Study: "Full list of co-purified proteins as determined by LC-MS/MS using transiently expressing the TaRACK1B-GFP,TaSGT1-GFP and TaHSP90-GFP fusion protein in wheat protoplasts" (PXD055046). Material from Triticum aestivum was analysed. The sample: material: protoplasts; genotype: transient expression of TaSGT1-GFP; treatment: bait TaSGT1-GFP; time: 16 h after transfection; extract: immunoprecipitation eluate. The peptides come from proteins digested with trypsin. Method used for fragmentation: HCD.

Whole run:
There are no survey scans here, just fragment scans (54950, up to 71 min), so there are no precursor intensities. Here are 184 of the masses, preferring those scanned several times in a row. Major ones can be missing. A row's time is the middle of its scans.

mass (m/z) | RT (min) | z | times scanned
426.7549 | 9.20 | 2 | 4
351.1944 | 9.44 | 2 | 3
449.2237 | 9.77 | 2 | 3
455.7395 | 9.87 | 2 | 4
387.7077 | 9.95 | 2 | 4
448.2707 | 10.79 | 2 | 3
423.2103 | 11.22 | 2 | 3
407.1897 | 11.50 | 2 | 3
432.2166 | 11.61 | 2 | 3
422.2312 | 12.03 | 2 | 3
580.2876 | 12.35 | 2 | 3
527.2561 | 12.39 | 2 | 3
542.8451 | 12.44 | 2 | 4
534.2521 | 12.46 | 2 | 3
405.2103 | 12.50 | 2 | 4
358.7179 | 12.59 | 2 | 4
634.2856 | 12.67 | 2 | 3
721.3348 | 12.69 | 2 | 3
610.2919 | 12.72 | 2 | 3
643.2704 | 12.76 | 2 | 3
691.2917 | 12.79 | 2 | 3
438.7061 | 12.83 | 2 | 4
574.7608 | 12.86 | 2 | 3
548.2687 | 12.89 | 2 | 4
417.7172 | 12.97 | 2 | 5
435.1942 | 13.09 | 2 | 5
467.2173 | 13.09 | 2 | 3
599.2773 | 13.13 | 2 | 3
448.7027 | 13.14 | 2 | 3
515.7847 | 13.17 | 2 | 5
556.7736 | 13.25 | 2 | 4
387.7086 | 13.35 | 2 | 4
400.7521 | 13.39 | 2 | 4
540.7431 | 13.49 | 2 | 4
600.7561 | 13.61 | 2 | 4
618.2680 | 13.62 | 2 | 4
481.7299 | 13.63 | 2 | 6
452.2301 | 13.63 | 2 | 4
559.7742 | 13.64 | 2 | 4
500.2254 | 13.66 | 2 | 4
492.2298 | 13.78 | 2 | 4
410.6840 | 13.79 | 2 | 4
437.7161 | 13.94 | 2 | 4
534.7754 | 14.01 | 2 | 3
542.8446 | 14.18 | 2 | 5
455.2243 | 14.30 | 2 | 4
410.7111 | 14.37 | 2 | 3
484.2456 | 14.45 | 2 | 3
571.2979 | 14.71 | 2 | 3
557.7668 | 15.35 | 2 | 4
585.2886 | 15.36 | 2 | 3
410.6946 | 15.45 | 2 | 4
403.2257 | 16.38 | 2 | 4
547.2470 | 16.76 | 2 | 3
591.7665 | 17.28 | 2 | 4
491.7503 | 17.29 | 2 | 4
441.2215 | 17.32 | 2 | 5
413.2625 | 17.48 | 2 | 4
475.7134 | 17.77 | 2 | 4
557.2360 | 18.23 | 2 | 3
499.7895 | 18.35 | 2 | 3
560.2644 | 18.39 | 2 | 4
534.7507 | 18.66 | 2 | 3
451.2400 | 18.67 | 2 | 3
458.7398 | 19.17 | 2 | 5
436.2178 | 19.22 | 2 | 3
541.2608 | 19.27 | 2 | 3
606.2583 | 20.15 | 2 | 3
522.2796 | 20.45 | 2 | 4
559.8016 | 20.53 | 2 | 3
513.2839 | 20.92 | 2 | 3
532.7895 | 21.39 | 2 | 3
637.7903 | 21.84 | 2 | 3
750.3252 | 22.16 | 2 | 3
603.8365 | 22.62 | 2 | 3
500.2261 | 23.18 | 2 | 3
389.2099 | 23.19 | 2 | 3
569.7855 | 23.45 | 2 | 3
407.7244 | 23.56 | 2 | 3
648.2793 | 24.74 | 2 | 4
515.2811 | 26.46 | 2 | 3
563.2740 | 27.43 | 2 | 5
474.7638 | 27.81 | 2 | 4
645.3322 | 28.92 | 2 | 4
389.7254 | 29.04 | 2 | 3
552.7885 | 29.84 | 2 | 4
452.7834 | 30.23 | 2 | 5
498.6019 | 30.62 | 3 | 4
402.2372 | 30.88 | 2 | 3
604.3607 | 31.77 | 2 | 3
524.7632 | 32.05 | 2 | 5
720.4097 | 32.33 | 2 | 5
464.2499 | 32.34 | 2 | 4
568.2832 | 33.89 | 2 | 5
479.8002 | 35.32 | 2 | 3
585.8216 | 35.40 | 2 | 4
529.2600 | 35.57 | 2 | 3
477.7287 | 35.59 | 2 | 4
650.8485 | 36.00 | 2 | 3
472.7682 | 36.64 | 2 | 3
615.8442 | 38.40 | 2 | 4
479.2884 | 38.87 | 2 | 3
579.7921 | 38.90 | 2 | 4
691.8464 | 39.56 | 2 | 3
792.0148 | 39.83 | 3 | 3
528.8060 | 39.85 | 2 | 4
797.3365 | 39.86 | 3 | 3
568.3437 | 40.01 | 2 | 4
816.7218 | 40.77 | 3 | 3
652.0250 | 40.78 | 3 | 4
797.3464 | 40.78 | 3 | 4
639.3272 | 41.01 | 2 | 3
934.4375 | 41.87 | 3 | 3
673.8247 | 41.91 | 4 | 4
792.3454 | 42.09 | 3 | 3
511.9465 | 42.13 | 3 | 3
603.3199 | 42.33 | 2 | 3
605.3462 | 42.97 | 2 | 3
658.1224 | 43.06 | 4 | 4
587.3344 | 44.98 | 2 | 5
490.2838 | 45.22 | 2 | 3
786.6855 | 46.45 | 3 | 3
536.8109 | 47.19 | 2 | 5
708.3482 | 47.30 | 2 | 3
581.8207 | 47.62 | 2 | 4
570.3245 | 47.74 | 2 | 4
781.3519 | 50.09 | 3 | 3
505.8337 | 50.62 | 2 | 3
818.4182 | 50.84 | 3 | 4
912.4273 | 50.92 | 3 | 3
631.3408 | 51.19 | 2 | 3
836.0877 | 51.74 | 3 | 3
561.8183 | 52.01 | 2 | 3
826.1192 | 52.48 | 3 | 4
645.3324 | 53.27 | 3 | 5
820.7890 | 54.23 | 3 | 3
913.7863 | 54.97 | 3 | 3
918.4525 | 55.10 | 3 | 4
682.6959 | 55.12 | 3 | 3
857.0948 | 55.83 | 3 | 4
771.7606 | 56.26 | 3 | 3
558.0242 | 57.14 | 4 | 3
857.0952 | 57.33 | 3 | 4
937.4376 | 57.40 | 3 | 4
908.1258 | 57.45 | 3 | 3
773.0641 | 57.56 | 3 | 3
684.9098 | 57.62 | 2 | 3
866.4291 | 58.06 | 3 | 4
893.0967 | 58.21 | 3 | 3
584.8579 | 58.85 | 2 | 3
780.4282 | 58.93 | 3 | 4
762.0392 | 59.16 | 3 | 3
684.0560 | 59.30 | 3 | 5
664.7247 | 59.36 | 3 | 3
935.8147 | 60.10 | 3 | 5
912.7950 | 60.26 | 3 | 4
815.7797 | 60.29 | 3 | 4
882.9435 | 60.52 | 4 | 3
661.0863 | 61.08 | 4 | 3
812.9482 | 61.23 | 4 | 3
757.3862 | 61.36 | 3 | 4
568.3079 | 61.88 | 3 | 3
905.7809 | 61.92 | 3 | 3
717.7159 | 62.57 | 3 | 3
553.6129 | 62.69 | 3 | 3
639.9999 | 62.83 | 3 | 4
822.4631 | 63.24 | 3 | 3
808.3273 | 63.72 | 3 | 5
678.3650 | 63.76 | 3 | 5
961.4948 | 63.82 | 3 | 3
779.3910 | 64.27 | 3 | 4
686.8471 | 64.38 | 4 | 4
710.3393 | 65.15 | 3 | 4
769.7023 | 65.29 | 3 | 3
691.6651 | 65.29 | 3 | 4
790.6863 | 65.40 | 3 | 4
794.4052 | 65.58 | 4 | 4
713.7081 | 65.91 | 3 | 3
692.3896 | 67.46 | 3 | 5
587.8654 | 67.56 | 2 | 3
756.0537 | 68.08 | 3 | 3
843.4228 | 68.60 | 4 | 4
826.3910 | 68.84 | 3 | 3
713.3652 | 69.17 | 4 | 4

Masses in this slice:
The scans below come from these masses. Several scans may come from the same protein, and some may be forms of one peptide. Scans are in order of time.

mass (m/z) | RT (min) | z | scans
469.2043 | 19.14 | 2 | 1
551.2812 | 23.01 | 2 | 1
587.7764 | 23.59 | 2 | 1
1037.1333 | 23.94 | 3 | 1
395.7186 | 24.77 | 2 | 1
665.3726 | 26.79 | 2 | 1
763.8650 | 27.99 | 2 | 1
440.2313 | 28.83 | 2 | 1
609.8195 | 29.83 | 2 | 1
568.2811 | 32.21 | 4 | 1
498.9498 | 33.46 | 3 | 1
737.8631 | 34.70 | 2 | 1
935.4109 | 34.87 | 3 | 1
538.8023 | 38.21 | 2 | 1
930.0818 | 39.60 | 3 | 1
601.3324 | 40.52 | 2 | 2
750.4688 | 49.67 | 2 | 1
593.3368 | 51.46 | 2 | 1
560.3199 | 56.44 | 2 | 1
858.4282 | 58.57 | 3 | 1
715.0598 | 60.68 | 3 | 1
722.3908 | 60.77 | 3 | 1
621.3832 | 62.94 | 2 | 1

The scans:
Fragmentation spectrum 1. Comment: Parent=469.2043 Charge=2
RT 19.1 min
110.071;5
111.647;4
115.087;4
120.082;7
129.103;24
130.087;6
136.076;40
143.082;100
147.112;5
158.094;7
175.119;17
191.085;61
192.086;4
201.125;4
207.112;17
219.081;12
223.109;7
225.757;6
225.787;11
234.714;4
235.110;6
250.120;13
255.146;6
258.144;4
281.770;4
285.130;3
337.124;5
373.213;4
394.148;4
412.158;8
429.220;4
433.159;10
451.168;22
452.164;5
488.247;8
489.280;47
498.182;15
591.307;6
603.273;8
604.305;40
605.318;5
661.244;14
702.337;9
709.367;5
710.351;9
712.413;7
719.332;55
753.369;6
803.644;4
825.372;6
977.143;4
Ions assigned: 175.119: y1 +R, 489.280: y4 +GEK, 604.305: y5 +D, 719.332: y6 +D, 219.081: b2 +SM, 158.094: y1-NH3, 191.085: a2
Peptide: SMDDGEKR
Confidence: moderate
Source protein: Uncharacterized protein (CFC21_053546, A0A9R1GDH0), if the peptide is right

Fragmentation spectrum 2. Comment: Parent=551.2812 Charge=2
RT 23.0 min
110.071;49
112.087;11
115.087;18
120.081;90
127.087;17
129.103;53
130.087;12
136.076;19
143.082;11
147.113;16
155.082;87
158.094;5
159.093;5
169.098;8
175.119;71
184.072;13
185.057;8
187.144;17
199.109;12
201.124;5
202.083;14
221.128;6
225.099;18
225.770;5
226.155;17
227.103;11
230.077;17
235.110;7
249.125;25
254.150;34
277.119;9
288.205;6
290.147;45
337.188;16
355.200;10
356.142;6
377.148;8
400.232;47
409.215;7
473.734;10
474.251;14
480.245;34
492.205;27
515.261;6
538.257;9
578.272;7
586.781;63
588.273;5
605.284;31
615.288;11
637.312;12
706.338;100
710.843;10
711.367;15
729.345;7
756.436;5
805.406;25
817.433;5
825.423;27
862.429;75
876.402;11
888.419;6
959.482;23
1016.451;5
Ions assigned: 175.119: y1 +R, 290.147: y2 +D, 492.205: y4 +SD, 605.284: y5 +I, 706.338: y6 +T, 805.406: y7 +V, 862.429: y8 +G, 959.482: y9 +P, 480.245: y9++, 143.082: b2 +AA, 158.094: y1-NH3, 115.087: a2, 254.150: PGV internal, 355.200: PGVT internal, 112.087: imm. R-NH3
Peptide: AAPGVTISDDR
Confidence: very high
Source protein: aspartate-semialdehyde dehydrogenase (CFC21_073636, A0A9R1KVE0)

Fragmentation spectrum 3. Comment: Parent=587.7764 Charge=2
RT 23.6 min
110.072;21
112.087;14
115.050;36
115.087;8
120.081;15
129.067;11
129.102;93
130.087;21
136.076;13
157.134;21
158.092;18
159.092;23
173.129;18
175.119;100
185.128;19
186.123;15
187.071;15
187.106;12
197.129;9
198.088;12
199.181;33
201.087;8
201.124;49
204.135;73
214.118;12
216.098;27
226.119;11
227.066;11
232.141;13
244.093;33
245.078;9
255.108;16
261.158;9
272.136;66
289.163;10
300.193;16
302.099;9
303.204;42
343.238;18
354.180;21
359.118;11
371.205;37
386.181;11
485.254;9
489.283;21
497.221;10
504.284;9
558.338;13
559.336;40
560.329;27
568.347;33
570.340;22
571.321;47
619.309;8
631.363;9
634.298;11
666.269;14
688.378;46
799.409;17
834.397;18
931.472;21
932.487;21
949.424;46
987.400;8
Ions assigned: 204.135: y2 +GK, 303.204: y3 +V, 489.283: y4 +W, 631.363: y6 +AA, 688.378: y7 +G, 931.472: y9 +DQ, 115.050: b2 +GG, 244.093: b3 +E, 359.118: b4 +D, 129.102: y1-H2O, 130.087: y1-NH3, 186.123: y2-H2O, 187.106: y2-NH3, 799.409: y8-NH3, 216.098: a3, 302.099: GED internal, 386.181: GAAW internal, 159.092: imm. W
Peptide: GGEDQGAAWVGK
Confidence: very high
Source protein: asparagine--tRNA ligase (LOC123044818, A0A3B6C4Q0)

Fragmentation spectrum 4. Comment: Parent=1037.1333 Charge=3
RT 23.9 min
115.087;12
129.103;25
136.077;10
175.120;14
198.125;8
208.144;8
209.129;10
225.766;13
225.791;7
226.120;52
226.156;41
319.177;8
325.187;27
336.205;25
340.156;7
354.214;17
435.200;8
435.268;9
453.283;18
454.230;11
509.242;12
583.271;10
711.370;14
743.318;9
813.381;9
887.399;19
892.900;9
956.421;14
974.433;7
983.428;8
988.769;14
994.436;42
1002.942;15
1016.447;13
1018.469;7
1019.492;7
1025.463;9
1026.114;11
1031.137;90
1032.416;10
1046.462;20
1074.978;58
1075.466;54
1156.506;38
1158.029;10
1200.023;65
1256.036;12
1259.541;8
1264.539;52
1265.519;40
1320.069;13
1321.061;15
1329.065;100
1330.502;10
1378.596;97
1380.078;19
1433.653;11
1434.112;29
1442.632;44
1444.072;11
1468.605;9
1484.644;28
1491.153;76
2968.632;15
Ions assigned: 175.120: y1 +R, 509.242: y5, 887.399: y9, 1016.447: y10 +E, 1259.541: y13 +GGE, 1484.644: y15 +PQ, 892.900: y18++ +GSR, 974.433: y19++ +Y, 1002.942: y20++ +G, 1046.462: y21++ +S, 1074.978: y22++ +G, 1156.506: y23++ +Y, 1200.023: y24++ +S, 1264.539: y25++ +E, 1329.065: y26++ +E, 1378.596: y27++ +V, 1442.632: y28++ +Q, 1491.153: y29++ +P, 226.156: b2 +KP, 354.214: b3 +Q, 453.283: b4 +V, 711.370: b6 +EE, 813.381: b15++, 435.200: y4-NH3, 994.436: y20-NH3++, 1256.036: y25-NH3++, 1320.069: y26-H2O++, 1434.112: y28-NH3++, 208.144: b2-H2O, 209.129: b2-NH3, 336.205: b3-H2O, 435.268: b4-H2O, 1031.137: precursor-H2O+++, 198.125: PQ-CO internal, 226.120: PQ internal, 325.187: PQV internal, 454.230: PQVE internal, 583.271: PQVEE internal, 136.077: imm. Y
Peptide: KPQVEESYGSGYGSRPQGGEEYGSAGYGGR
Confidence: very high
Source protein: Uncharacterized protein (A0A3B6TC30)

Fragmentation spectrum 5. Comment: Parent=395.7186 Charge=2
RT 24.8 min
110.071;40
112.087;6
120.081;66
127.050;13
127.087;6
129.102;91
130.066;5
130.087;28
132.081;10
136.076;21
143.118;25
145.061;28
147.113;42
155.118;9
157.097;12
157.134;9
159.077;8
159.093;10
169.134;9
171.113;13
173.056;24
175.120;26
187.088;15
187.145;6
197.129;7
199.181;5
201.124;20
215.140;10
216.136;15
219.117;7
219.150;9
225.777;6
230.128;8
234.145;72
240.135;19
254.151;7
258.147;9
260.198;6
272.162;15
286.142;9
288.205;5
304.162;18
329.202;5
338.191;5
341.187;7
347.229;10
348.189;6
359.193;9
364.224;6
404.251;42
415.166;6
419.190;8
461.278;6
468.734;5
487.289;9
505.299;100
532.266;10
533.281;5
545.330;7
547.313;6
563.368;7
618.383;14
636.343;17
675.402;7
Ions assigned: 147.113: y1 +K, 234.145: y2 +S, 347.229: y3 +L, 404.251: y4 +G, 505.299: y5 +T, 618.383: y6 +L, 675.402: y7 +G, 173.056: b2 +DG, 286.142: b3 +L, 129.102: y1-H2O, 130.087: y1-NH3, 216.136: y2-H2O, 487.289: y5-H2O, 329.202: y7-H2O++, 145.061: a2, 258.147: a3, 254.151: GLT-H2O internal, 272.162: GLT internal, 359.193: TGLS internal
Peptide: DGLTGLSK
Confidence: very high

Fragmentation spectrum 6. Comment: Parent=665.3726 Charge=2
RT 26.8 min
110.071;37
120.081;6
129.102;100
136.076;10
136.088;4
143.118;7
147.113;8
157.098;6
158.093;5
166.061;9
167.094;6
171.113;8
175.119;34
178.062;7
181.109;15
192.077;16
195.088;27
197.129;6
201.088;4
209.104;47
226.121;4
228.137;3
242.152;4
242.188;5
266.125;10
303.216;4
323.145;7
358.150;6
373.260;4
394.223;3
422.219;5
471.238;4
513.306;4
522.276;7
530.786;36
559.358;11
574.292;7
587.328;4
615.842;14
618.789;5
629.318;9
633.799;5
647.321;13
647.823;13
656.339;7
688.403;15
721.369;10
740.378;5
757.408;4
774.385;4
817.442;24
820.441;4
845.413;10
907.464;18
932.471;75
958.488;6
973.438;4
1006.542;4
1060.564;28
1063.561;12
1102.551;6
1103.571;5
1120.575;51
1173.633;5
Ions assigned: 175.119: y1 +R, 373.260: y3 +VV, 559.358: y5 +SV, 688.403: y6 +E, 817.442: y7 +E, 932.471: y8 +D, 1060.564: y9 +K, 530.786: y9++, 587.328: y10++ +I, 615.842: y11++ +G, 157.098: b2 +VG, 513.306: b5 +IKD, 158.093: y1-NH3, 522.276: y9-NH3++, 129.102: a2, 242.188: a3, 143.118: GI-CO internal, 171.113: GI internal
Peptide: VGIKDEESVVVR
Confidence: very high
Source protein: assimilatory sulfite reductase (ferredoxin) (CFC21_008093, A0A9R1ISG7)
Another precursor seems to contribute: AHGGVSVFGGVGER, 2+, precursor 664.84. Ions: 209.104: b2, 266.125: b3, 323.145: b4, 422.219: b5, 574.292: y6, 721.369: y7, 907.464: y9, 1063.561: y11, 1120.575: y12

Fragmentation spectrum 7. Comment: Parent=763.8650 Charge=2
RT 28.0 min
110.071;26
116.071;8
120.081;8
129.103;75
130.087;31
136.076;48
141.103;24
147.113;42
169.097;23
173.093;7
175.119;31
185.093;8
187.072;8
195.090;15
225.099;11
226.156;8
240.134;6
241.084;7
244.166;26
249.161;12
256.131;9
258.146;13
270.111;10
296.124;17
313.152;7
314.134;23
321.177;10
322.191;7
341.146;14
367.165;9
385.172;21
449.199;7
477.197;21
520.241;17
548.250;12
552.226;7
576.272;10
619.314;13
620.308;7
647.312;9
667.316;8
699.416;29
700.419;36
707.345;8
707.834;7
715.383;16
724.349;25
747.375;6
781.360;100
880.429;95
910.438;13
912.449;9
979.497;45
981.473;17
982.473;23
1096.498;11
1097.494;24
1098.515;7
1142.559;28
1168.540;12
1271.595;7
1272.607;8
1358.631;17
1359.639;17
Ions assigned: 175.119: y1 +R, 667.316: y7, 781.360: y9 +GG, 880.429: y10 +V, 979.497: y11 +V, 1142.559: y12 +Y, 1271.595: y13 +E, 1358.631: y14 +S, 169.097: b2 +AP, 256.131: b3 +S, 385.172: b4 +E, 367.165: b4-H2O, 141.103: a2, 185.093: PS internal, 296.124: PSE-H2O internal, 314.134: PSE internal, 477.197: PSEY internal, 136.076: imm. Y, 1272.607: y13 13C, 1359.639: y14 13C
Peptide: APSEYVVGGGGTGGYR
Confidence: very high
Source protein: Flowering time control protein FCA (A0A3B6KF76)

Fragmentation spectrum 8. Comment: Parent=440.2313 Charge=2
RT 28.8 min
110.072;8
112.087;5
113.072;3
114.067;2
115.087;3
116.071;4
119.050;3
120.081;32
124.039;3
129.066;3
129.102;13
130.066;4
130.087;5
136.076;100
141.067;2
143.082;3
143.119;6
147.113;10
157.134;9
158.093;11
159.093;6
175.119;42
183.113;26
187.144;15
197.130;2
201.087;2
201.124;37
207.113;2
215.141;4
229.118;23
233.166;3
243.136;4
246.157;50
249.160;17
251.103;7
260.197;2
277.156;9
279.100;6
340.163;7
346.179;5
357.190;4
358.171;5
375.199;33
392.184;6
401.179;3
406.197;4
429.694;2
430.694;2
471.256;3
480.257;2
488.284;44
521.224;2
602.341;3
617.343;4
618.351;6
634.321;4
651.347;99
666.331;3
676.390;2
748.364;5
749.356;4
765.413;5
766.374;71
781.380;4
Ions assigned: 175.119: y1 +R, 246.157: y2 +A, 375.199: y3 +E, 488.284: y4 +L, 651.347: y5 +Y, 766.374: y6 +D, 229.118: b2 +LD, 392.184: b3 +Y, 158.093: y1-NH3, 357.190: y3-H2O, 358.171: y3-NH3, 471.256: y4-NH3, 634.321: y5-NH3, 748.364: y6-H2O, 201.124: a2, 201.087: EA internal, 215.141: LE-CO internal, 243.136: LE internal, 249.160: YL-CO internal, 251.103: DY-CO internal, 277.156: YL internal, 279.100: DY internal, 406.197: YLE internal, 521.224: DYLE internal, 112.087: imm. R-NH3, 136.076: imm. Y
Peptide: LDYLEAR
Confidence: very high
Source protein: asparagine--tRNA ligase (LOC123044818, A0A3B6C4Q0)

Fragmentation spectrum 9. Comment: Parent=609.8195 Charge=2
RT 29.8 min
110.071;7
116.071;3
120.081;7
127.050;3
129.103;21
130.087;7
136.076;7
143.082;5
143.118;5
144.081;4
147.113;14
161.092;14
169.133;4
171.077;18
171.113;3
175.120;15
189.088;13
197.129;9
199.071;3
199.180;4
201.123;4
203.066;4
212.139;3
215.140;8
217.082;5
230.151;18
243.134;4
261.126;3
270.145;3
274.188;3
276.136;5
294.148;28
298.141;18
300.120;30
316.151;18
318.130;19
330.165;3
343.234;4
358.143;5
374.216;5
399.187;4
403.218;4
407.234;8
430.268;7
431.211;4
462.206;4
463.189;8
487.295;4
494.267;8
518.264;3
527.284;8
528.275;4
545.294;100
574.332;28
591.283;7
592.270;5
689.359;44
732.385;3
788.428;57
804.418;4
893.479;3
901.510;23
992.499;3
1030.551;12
Ions assigned: 175.120: y1 +R, 374.216: y3 +QA, 487.295: y4 +I, 574.332: y5 +S, 689.359: y6 +D, 788.428: y7 +V, 901.510: y8 +I, 1030.551: y9 +E, 189.088: b2 +TS, 318.130: b3 +E, 431.211: b4 +I, 171.077: b2-H2O, 300.120: b3-H2O, 161.092: a2, 403.218: a4, 199.071: SE-H2O internal, 201.123: SI internal, 203.066: DS internal, 215.140: EI-CO internal, 217.082: SE internal, 243.134: EI internal, 298.141: DSI-H2O internal, 316.151: DSI internal, 330.165: SEI internal
Peptide: TSEIVDSIQAR
Confidence: very high
Source protein: ATP-dependent 6-phosphofructokinase (LOC123149986, A0A3B6R951)

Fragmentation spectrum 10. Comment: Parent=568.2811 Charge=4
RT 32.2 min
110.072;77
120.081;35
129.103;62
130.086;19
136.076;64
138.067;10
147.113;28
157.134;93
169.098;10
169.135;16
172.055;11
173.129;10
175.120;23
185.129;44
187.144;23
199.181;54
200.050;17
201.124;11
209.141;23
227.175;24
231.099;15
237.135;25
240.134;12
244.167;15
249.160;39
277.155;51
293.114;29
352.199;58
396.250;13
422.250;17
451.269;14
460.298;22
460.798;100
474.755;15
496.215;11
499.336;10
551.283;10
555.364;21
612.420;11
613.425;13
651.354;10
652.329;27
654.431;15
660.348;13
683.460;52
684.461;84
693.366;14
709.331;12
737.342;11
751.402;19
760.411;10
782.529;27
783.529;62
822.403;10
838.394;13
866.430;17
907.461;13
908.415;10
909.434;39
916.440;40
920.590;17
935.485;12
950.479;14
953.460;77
Ions assigned: 175.120: y1 +R, 916.440: y8, 496.215: b5, 709.331: b7 +VN, 822.403: b8 +L, 950.479: b9 +Q, 953.460: b17-H2O++, 110.072: imm. H, 120.081: imm. F
Peptide: AHAESVNLQFEKPLDEDTAR
Confidence: high
Source protein: aspartate-semialdehyde dehydrogenase (CFC21_073636, A0A9R1KVE0)

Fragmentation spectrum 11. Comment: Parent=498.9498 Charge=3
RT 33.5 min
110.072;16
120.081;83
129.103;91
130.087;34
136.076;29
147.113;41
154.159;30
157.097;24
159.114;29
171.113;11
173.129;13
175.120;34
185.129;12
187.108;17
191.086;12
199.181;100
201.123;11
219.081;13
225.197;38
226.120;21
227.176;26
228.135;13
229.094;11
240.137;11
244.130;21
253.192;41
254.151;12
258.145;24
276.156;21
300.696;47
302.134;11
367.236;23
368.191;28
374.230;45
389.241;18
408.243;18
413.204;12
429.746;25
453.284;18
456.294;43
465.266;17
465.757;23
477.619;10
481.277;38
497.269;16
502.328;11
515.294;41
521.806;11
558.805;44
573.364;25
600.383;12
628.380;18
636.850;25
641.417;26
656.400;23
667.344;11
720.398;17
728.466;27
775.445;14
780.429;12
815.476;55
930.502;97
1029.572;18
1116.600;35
Ions assigned: 147.113: y1 +K, 276.156: y2 +E, 389.241: y3 +I, 502.328: y4 +L, 573.364: y5 +A, 720.398: y6 +M[+15.9949], 515.294: b4, 628.380: b5 +L, 775.445: b6 +F, 497.269: b8++ +M[+15.9949]A, 129.103: y1-H2O, 130.087: y1-NH3, 258.145: y2-H2O, 656.400: y6-CH4SO, 600.383: a5, 477.619: precursor-CH4SO+++, 120.081: imm. F
Peptide: RKTELFM[+15.9949]ALIEK
Confidence: very high

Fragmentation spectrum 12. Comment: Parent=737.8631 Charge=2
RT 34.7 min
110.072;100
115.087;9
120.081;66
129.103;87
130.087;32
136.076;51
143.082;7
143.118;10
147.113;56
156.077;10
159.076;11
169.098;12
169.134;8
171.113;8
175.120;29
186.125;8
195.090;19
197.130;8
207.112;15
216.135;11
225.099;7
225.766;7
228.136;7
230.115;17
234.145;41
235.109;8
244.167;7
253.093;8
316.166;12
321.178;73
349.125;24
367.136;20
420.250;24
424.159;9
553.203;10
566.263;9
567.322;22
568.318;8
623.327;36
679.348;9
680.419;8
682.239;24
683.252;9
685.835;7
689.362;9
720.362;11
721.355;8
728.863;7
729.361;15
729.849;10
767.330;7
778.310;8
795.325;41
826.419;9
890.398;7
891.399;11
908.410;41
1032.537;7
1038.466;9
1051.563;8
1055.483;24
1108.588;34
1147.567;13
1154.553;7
Ions assigned: 147.113: y1 +K, 234.145: y2 +S, 321.178: y3 +S, 420.250: y4 +V, 567.322: y5 +F, 1051.563: y9, 1108.588: y10 +G, 623.327: y11++ +H, 367.136: b3 +NDH, 424.159: b4 +G, 553.203: b5 +E, 682.239: b6 +E, 795.325: b7 +L, 908.410: b8 +L, 1055.483: b9 +F, 1154.553: b10 +V, 129.103: y1-H2O, 130.087: y1-NH3, 216.135: y2-H2O, 349.125: b3-H2O, 778.310: b7-NH3, 890.398: b8-H2O, 891.399: b8-NH3, 1038.466: b9-NH3, 767.330: a7, 728.863: precursor-H2O++, 729.361: precursor-NH3++, 195.090: HG internal, 225.099: DH-CO internal, 253.093: DH internal, 110.072: imm. H, 120.081: imm. F
Peptide: NDHGEELLFVSSK
Confidence: very high
Source protein: glucose-6-phosphate 1-epimerase (LOC123154745, A0A3B6RG10)

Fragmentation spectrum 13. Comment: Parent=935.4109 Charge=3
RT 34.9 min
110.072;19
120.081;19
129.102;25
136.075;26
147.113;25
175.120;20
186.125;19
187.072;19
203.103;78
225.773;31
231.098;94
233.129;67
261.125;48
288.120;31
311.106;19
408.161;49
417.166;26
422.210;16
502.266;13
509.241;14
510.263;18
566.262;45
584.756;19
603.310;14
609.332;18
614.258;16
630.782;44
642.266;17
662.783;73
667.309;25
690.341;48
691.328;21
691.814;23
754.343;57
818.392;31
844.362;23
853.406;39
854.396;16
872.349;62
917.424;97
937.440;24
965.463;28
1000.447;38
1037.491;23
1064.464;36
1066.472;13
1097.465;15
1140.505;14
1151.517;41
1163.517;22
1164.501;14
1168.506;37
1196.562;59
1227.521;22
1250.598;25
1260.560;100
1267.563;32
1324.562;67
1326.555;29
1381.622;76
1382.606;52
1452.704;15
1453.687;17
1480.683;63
Ions assigned: 147.113: y1 +K, 422.210: y4 +GM[+15.9949]A, 509.241: y5 +S, 566.262: y6 +G, 667.309: y7 +T, 754.343: y8 +S, 1227.521: y11 +YM[+15.9949]Y, 614.258: y11++, 1324.562: y12 +P, 662.783: y12++, 854.396: y16++, 231.098: b2 +TE, 288.120: b3 +G, 417.166: b4 +E, 872.349: b9, 1097.465: b12 +PAG, 1168.506: b13 +A, 584.756: b13++, 1267.563: b14 +V, 1381.622: b15 +N, 1480.683: b16 +V, 129.102: y1-H2O, 502.266: y6-CH4SO, 603.310: y7-CH4SO, 690.341: y8-CH4SO, 853.406: y9-CH4SO, 1000.447: y10-CH4SO, 1260.560: y12-CH4SO, 630.782: y12-CH4SO++, 203.103: a2, 844.362: a9, 1140.505: a13, 187.072: EG internal, 233.129: PY-CO internal, 261.125: PY internal, 311.106: YM[+15.9949] internal, 408.161: PYM[+15.9949] internal, 110.072: imm. H, 120.081: imm. F, 136.075: imm. Y
Peptide: TEGEFGGGHPAGAVNVPYM[+15.9949]YSTGSGM[+15.9949]AK
Confidence: very high
Source protein: Rhodanese domain-containing protein (LOC123161586, A0A3B6SBT2)

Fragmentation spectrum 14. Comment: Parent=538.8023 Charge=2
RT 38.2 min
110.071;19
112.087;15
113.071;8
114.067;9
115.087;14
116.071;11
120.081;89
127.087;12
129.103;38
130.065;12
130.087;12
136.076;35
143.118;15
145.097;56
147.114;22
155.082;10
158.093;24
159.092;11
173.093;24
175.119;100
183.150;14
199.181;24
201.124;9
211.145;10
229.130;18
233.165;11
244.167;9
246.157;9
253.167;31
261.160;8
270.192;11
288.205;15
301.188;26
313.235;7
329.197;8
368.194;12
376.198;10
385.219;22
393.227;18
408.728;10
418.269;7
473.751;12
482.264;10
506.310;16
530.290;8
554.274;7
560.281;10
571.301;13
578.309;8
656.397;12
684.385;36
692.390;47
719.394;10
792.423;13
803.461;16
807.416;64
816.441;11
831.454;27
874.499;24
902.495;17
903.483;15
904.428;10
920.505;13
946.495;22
Ions assigned: 175.119: y1 +R, 246.157: y2 +A, 393.227: y3 +F, 506.310: y4 +L, 692.390: y5 +W, 807.416: y6 +D, 482.264: y7++ +R, 270.192: b2 +LR, 385.219: b3 +D, 571.301: b4 +W, 684.385: b5 +L, 831.454: b6 +F, 902.495: b7 +A, 158.093: y1-NH3, 229.130: y2-NH3, 376.198: y3-NH3, 946.495: y7-NH3, 473.751: y7-NH3++, 253.167: b2-NH3, 368.194: b3-NH3, 554.274: b4-NH3, 803.461: a6, 874.499: a7, 530.290: precursor-NH3++, 233.165: LF-CO internal, 261.160: LF internal, 112.087: imm. R-NH3, 120.081: imm. F, 159.092: imm. W
Peptide: LRDWLFAR
Confidence: very high

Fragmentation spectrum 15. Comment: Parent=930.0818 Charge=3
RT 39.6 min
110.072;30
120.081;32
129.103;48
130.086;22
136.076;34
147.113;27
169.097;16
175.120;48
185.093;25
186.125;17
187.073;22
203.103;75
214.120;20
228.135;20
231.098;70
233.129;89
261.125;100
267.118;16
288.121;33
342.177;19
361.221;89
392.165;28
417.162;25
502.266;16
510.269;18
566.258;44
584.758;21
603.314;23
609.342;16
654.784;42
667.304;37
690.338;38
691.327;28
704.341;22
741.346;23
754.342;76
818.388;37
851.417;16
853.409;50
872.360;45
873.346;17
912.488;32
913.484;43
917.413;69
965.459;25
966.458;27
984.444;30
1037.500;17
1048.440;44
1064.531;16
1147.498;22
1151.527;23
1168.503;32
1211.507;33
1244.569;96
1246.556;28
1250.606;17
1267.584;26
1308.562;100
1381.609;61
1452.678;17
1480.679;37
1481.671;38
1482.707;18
Compared with scan 13, this peptide measures about 15.99 Da lighter. The peaks in common include scan 13's b13++, b14, b15, b16, y1, y6, y7 and y8. Shifted by that mass, divided by the ion's charge: scan 13's y11 to 1211.507, y12 to 1308.562, y12++ to 654.784.
Ions assigned: 147.113: y1 +K, 566.258: y6, 667.304: y7 +T, 754.342: y8 +S, 917.413: y9 +Y, 1048.440: y10 +M, 1211.507: y11 +Y, 1308.562: y12 +P, 654.784: y12++, 231.098: b2 +TE, 288.121: b3 +G, 417.162: b4 +E, 872.360: b9, 1168.503: b13, 584.758: b13++, 1267.584: b14 +V, 1381.609: b15 +N, 1480.679: b16 +V, 129.103: y1-H2O, 130.086: y1-NH3, 502.266: y6-CH4SO, 603.314: y7-CH4SO, 690.338: y8-CH4SO, 853.409: y9-CH4SO, 984.444: y10-CH4SO, 1244.569: y12-CH4SO, 203.103: a2, 169.097: PA internal, 186.125: VN-CO internal, 187.073: EG internal, 214.120: VN internal, 228.135: GAV internal, 233.129: PY-CO internal, 261.125: PY internal, 342.177: GAVN internal, 392.165: PYM internal, 510.269: PAGAVN internal, 110.072: imm. H, 120.081: imm. F, 136.076: imm. Y, 1481.671: b16 13C
Peptide: TEGEFGGGHPAGAVNVPYMYSTGSGM[+15.9949]AK
Confidence: very high
Source protein: Rhodanese domain-containing protein (LOC123161586, A0A3B6SBT2)

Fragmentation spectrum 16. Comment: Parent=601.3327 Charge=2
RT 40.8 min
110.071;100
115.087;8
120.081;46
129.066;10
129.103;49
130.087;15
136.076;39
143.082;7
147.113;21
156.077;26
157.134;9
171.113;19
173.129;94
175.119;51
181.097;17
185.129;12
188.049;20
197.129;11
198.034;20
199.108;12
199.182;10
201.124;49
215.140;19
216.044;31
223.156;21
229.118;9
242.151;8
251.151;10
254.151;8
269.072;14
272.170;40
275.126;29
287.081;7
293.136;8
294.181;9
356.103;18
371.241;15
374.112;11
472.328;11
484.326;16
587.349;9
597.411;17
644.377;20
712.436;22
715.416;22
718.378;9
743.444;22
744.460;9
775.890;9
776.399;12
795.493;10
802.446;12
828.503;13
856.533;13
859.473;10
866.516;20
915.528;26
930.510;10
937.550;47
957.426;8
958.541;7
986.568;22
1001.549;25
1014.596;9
Ions assigned: 175.119: y1 +R, 272.170: y2 +P, 371.241: y3 +V, 484.326: y4 +L, 597.411: y5 +L, 712.436: y6 +D, 859.473: y7 +M[+15.9949], 1001.549: y9 +AA, 201.124: b2 +TV, 866.516: y8-CH4SO, 937.550: y9-CH4SO, 254.151: b3-H2O, 173.129: a2, 242.151: VAA internal
Peptide: TVAAM[+15.9949]DLLVPR
Confidence: very high
Source protein: asparagine--tRNA ligase (LOC123044818, A0A3B6C4Q0)

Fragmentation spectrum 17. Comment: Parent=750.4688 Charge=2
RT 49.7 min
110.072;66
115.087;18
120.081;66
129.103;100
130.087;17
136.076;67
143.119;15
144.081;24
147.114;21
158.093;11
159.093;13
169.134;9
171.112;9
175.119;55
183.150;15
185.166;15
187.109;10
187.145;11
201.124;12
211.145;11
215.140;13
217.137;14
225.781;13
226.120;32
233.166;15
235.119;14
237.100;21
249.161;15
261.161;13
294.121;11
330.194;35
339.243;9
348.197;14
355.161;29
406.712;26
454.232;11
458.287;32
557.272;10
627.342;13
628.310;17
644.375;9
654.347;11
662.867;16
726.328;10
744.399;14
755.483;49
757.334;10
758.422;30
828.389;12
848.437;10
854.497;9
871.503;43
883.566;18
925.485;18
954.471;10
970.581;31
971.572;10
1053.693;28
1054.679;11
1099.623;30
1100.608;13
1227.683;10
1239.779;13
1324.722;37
Ions assigned: 175.119: y1 +R, 755.483: y7, 883.566: y8 +K, 1053.693: y10 +GI, 1239.779: y12 +SV, 261.161: b2 +LF, 348.197: b3 +S, 1054.679: b10, 158.093: y1-NH3, 233.166: a2, 339.243: IKP internal, 120.081: imm. F
Peptide: LFSVGIKPVILTGR
Confidence: moderate
Source protein: Acid phosphatase (LOC123100659, A0A3B6JRK9), if the peptide is right

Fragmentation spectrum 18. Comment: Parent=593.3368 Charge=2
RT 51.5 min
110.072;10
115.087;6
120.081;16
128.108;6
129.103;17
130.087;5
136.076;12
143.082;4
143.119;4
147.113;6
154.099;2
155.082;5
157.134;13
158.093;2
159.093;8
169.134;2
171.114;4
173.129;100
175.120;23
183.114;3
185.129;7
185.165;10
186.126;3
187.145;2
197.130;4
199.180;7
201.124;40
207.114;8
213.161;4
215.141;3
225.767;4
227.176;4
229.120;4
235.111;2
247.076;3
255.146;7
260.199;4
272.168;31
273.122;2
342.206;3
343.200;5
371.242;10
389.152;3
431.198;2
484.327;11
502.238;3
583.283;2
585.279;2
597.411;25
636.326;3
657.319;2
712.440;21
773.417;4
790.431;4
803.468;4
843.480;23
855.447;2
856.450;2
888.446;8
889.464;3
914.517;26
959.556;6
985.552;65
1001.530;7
Compared with scan 16, this peptide measures about 15.99 Da lighter. Recurring here: scan 16's b2, y1, y3, y4, y5 and y6. Shifted by that mass: that scan's y7 to 843.480, y9 to 985.552.
Ions assigned: 175.120: y1 +R, 371.242: y3 +VP, 484.327: y4 +L, 597.411: y5 +L, 712.440: y6 +D, 843.480: y7 +M, 985.552: y9 +AA, 201.124: b2 +TV, 343.200: b4 +AA, 158.093: y1-NH3, 255.146: y2-NH3, 183.114: b2-H2O, 173.129: a2, 115.087: AA-CO internal, 143.082: AA internal, 143.119: VA-CO internal, 169.134: VP-CO internal, 171.114: VA internal, 185.165: LV-CO internal, 197.130: VP internal, 199.180: LL-CO internal, 213.161: LV internal, 227.176: LL internal, 229.120: DL internal, 247.076: MD internal, 342.206: DLL internal, 389.152: AAMD internal, 431.198: AMDL internal
Peptide: TVAAMDLLVPR
Confidence: very high
Source protein: asparagine--tRNA ligase (LOC123044818, A0A3B6C4Q0)

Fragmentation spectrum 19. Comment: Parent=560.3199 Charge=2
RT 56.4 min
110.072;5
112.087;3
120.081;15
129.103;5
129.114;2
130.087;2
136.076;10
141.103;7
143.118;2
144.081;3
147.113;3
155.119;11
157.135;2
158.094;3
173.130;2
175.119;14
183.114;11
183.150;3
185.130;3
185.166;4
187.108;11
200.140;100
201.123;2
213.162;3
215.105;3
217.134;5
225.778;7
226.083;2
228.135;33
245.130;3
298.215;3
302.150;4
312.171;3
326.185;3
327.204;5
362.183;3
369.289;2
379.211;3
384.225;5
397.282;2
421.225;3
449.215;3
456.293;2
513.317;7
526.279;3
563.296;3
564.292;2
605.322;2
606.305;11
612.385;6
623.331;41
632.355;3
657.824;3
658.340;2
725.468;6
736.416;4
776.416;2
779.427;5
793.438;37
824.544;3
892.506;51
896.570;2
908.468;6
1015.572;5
Ions assigned: 175.119: y1 +R, 379.211: y3 +GF, 526.279: y4 +F, 623.331: y5 +P, 312.171: y5++, 736.416: y6 +I, 793.438: y7 +G, 892.506: y8 +V, 228.135: b2 +NI, 327.204: b3 +V, 384.225: b4 +G, 158.094: y1-NH3, 362.183: y3-NH3, 606.305: y5-NH3, 776.416: y7-NH3, 200.140: a2, 185.166: IV-CO internal, 213.162: IV internal, 217.134: PF-CO internal, 245.130: PF internal, 302.150: PFG internal, 112.087: imm. R-NH3, 120.081: imm. F, 129.114: imm. R
Peptide: NIVGIPFGFR
Confidence: very high
Source protein: ATP-dependent 6-phosphofructokinase (LOC123149986, A0A3B6R951)

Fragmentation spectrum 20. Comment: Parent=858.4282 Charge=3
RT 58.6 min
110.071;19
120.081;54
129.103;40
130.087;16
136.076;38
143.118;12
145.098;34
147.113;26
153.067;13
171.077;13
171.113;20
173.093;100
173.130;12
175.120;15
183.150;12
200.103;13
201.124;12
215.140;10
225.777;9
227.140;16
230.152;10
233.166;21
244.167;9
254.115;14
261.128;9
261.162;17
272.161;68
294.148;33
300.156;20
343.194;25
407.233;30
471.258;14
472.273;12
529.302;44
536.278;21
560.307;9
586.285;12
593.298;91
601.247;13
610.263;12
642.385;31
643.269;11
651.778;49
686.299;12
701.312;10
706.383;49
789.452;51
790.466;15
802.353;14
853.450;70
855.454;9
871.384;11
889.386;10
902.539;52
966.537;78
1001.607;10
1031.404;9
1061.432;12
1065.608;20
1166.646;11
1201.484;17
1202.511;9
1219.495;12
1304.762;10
Ions assigned: nothing assigned
Peptide: no reliable match

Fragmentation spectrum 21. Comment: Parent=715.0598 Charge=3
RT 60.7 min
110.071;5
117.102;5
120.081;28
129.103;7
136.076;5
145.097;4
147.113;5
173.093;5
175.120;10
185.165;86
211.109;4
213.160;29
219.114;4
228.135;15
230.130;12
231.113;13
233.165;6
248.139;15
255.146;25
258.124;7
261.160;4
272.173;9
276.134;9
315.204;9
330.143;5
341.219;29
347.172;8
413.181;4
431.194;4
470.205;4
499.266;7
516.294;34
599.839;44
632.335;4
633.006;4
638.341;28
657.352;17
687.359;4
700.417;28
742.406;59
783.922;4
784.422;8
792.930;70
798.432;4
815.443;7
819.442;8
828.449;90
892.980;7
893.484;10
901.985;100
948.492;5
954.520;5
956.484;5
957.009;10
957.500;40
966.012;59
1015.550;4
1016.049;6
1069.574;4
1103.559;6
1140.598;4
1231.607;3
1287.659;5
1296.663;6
Ions assigned: 175.120: y1 +R, 272.173: y2 +P, 516.294: y4 +PF, 700.417: y6 +AI, 815.443: y7 +D, 599.839: y10++ +NIR, 657.352: y11++ +D, 742.406: y13++ +GI, 792.930: y14++ +T, 828.449: y15++ +A, 901.985: y16++ +F, 966.012: y17++ +Q, 1015.550: y18++ +V, 213.160: b2 +LV, 341.219: b3 +Q, 255.146: y2-NH3, 499.266: y4-NH3, 954.520: y8-NH3, 1296.663: y11-NH3, 783.922: y14-H2O++, 784.422: y14-NH3++, 819.442: y15-H2O++, 892.980: y16-H2O++, 957.009: y17-H2O++, 957.500: y17-NH3++, 185.165: a2, 145.097: AT-CO internal, 173.093: AT internal, 219.114: FA internal, 228.135: VQ internal, 248.139: QF-CO internal, 276.134: QF internal, 347.172: QFA internal, 120.081: imm. F, 893.484: y16-H2O++ 13C, 1016.049: y18++ 13C
Peptide: LVQFATGIDNIRDAIPFPR
Confidence: very high
Source protein: asparagine--tRNA ligase (LOC123044818, A0A3B6C4Q0)

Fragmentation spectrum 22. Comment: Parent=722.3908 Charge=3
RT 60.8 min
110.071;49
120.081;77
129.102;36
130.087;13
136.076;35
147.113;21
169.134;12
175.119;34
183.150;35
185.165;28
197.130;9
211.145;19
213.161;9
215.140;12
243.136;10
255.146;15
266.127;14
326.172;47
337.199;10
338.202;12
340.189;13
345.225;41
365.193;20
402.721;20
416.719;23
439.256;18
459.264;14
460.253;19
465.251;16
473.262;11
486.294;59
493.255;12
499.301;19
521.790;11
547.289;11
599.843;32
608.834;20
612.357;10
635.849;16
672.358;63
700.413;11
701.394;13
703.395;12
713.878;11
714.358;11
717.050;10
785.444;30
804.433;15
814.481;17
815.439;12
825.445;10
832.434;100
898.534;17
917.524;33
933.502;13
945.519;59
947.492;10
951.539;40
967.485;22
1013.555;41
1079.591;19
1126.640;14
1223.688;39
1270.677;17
Ions assigned: 175.119: y1 +R, 700.413: y6, 815.439: y7 +D, 599.843: y10++ +NIR, 213.161: b2 +LV, 967.485: b9, 825.445: b15++, 947.492: b17++ +PF, 255.146: y2-NH3, 612.357: y5-NH3, 185.165: a2, 120.081: imm. F
Peptide: LVQFATGIDNIRDAIPFPR and a sodium ion in place of a proton (+21.982 Da), position not fixed by the fragments
Confidence: very low
Close rivals: DGPPLDTAGIGAAARVRDALTK [very low]
The fragments do not clearly separate these candidates.
Source protein: asparagine--tRNA ligase (LOC123044818, A0A3B6C4Q0), if the peptide is right

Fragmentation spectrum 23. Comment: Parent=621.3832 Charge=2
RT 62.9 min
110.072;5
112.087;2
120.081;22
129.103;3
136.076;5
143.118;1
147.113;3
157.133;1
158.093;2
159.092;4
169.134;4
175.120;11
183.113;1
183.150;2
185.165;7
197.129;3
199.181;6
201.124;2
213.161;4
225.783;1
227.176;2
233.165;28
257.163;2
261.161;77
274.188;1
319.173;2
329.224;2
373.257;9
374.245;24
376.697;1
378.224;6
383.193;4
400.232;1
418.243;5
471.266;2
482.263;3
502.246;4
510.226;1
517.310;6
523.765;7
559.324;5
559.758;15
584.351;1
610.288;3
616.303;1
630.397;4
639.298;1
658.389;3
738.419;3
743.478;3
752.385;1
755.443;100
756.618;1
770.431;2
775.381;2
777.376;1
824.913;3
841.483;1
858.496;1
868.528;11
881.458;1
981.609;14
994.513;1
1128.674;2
Ions assigned: 175.120: y1 +R, 274.188: y2 +V, 373.257: y3 +V, 559.324: y5 +AD, 658.389: y6 +V, 755.443: y7 +P, 378.224: y7++, 868.528: y8 +I, 981.609: y9 +L, 1128.674: y10 +F, 261.161: b2 +IF, 374.245: b3 +L, 158.093: y1-NH3, 257.163: y2-NH3, 738.419: y7-NH3, 233.165: a2, 169.134: PV-CO internal, 197.129: PV internal, 199.181: LI-CO internal, 227.176: LI internal, 383.193: PVAD internal, 482.263: PVADV internal, 112.087: imm. R-NH3, 120.081: imm. F
Peptide: IFLIPVADVVR
Confidence: very high
Source protein: Nitrogen regulatory protein P-II homolog (LOC123190190, A0A3B5XWE4)

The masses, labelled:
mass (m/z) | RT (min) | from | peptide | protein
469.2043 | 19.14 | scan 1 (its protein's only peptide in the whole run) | SMDDGEKR (uncertain) | Uncharacterized protein (A0A9R1GDH0), if the peptide is right (rests on one peptide)
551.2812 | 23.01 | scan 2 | AAPGVTISDDR | aspartate-semialdehyde dehydrogenase (A0A9R1KVE0)
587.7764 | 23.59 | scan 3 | GGEDQGAAWVGK | asparagine--tRNA ligase (A0A3B6C4Q0)
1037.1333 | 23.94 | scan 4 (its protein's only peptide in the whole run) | KPQVEESYGSGYGSRPQGGEEYGSAGYGGR | Uncharacterized protein (A0A3B6TC30) (rests on one peptide)
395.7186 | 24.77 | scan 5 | DGLTGLSK | -
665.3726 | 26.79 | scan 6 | VGIKDEESVVVR | assimilatory sulfite reductase (ferredoxin) (A0A9R1ISG7)
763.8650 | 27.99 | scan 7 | APSEYVVGGGGTGGYR | Flowering time control protein FCA (A0A3B6KF76)
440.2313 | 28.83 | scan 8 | LDYLEAR | asparagine--tRNA ligase (A0A3B6C4Q0)
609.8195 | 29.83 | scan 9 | TSEIVDSIQAR | ATP-dependent 6-phosphofructokinase (A0A3B6R951)
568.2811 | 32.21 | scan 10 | AHAESVNLQFEKPLDEDTAR | aspartate-semialdehyde dehydrogenase (A0A9R1KVE0)
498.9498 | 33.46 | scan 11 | RKTELFM[+15.9949]ALIEK | -
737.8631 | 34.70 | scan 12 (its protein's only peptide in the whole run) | NDHGEELLFVSSK | glucose-6-phosphate 1-epimerase (A0A3B6RG10) (rests on one peptide)
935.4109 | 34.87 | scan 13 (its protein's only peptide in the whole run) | TEGEFGGGHPAGAVNVPYM[+15.9949]YSTGSGM[+15.9949]AK | Rhodanese domain-containing protein (A0A3B6SBT2) (rests on one peptide)
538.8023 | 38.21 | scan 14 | LRDWLFAR | -
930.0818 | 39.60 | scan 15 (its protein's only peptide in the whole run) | TEGEFGGGHPAGAVNVPYMYSTGSGM[+15.9949]AK | Rhodanese domain-containing protein (A0A3B6SBT2) (rests on one peptide)
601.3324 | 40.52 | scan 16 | TVAAM[+15.9949]DLLVPR | asparagine--tRNA ligase (A0A3B6C4Q0)
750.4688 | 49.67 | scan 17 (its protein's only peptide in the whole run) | LFSVGIKPVILTGR (uncertain) | Acid phosphatase (A0A3B6JRK9), if the peptide is right (rests on one peptide)
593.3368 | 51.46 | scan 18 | TVAAMDLLVPR | asparagine--tRNA ligase (A0A3B6C4Q0)
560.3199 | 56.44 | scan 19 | NIVGIPFGFR | ATP-dependent 6-phosphofructokinase (A0A3B6R951)
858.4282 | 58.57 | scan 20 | no label | -
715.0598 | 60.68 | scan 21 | LVQFATGIDNIRDAIPFPR | asparagine--tRNA ligase (A0A3B6C4Q0)
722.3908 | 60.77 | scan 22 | LVQFATGIDNIRDAIPFPR plus a sodium ion in place of a proton (+21.982 Da), site not determined (only a guess) | asparagine--tRNA ligase (A0A3B6C4Q0), if the peptide is right
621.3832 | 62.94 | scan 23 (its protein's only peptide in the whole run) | IFLIPVADVVR | Nitrogen regulatory protein P-II homolog (A0A3B5XWE4) (rests on one peptide)

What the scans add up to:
- Scans 2 and 10: 2 peptides of aspartate-semialdehyde dehydrogenase (CFC21_073636, A0A9R1KVE0). These scans cover residues 280-299 and 304-314 of its 374 residues.
- Scans 3, 8, 16, 18 and 21: 4 peptides of asparagine--tRNA ligase (LOC123044818, A0A3B6C4Q0). These scans cover residues 71-82, 446-456, 470-476 and 511-529 of its 536 residues. Scan 22 may belong here too.
- Scans 9 and 19: 2 peptides of ATP-dependent 6-phosphofructokinase (LOC123149986, A0A3B6R951). These scans cover residues 204-213 and 250-260 of its 529 residues.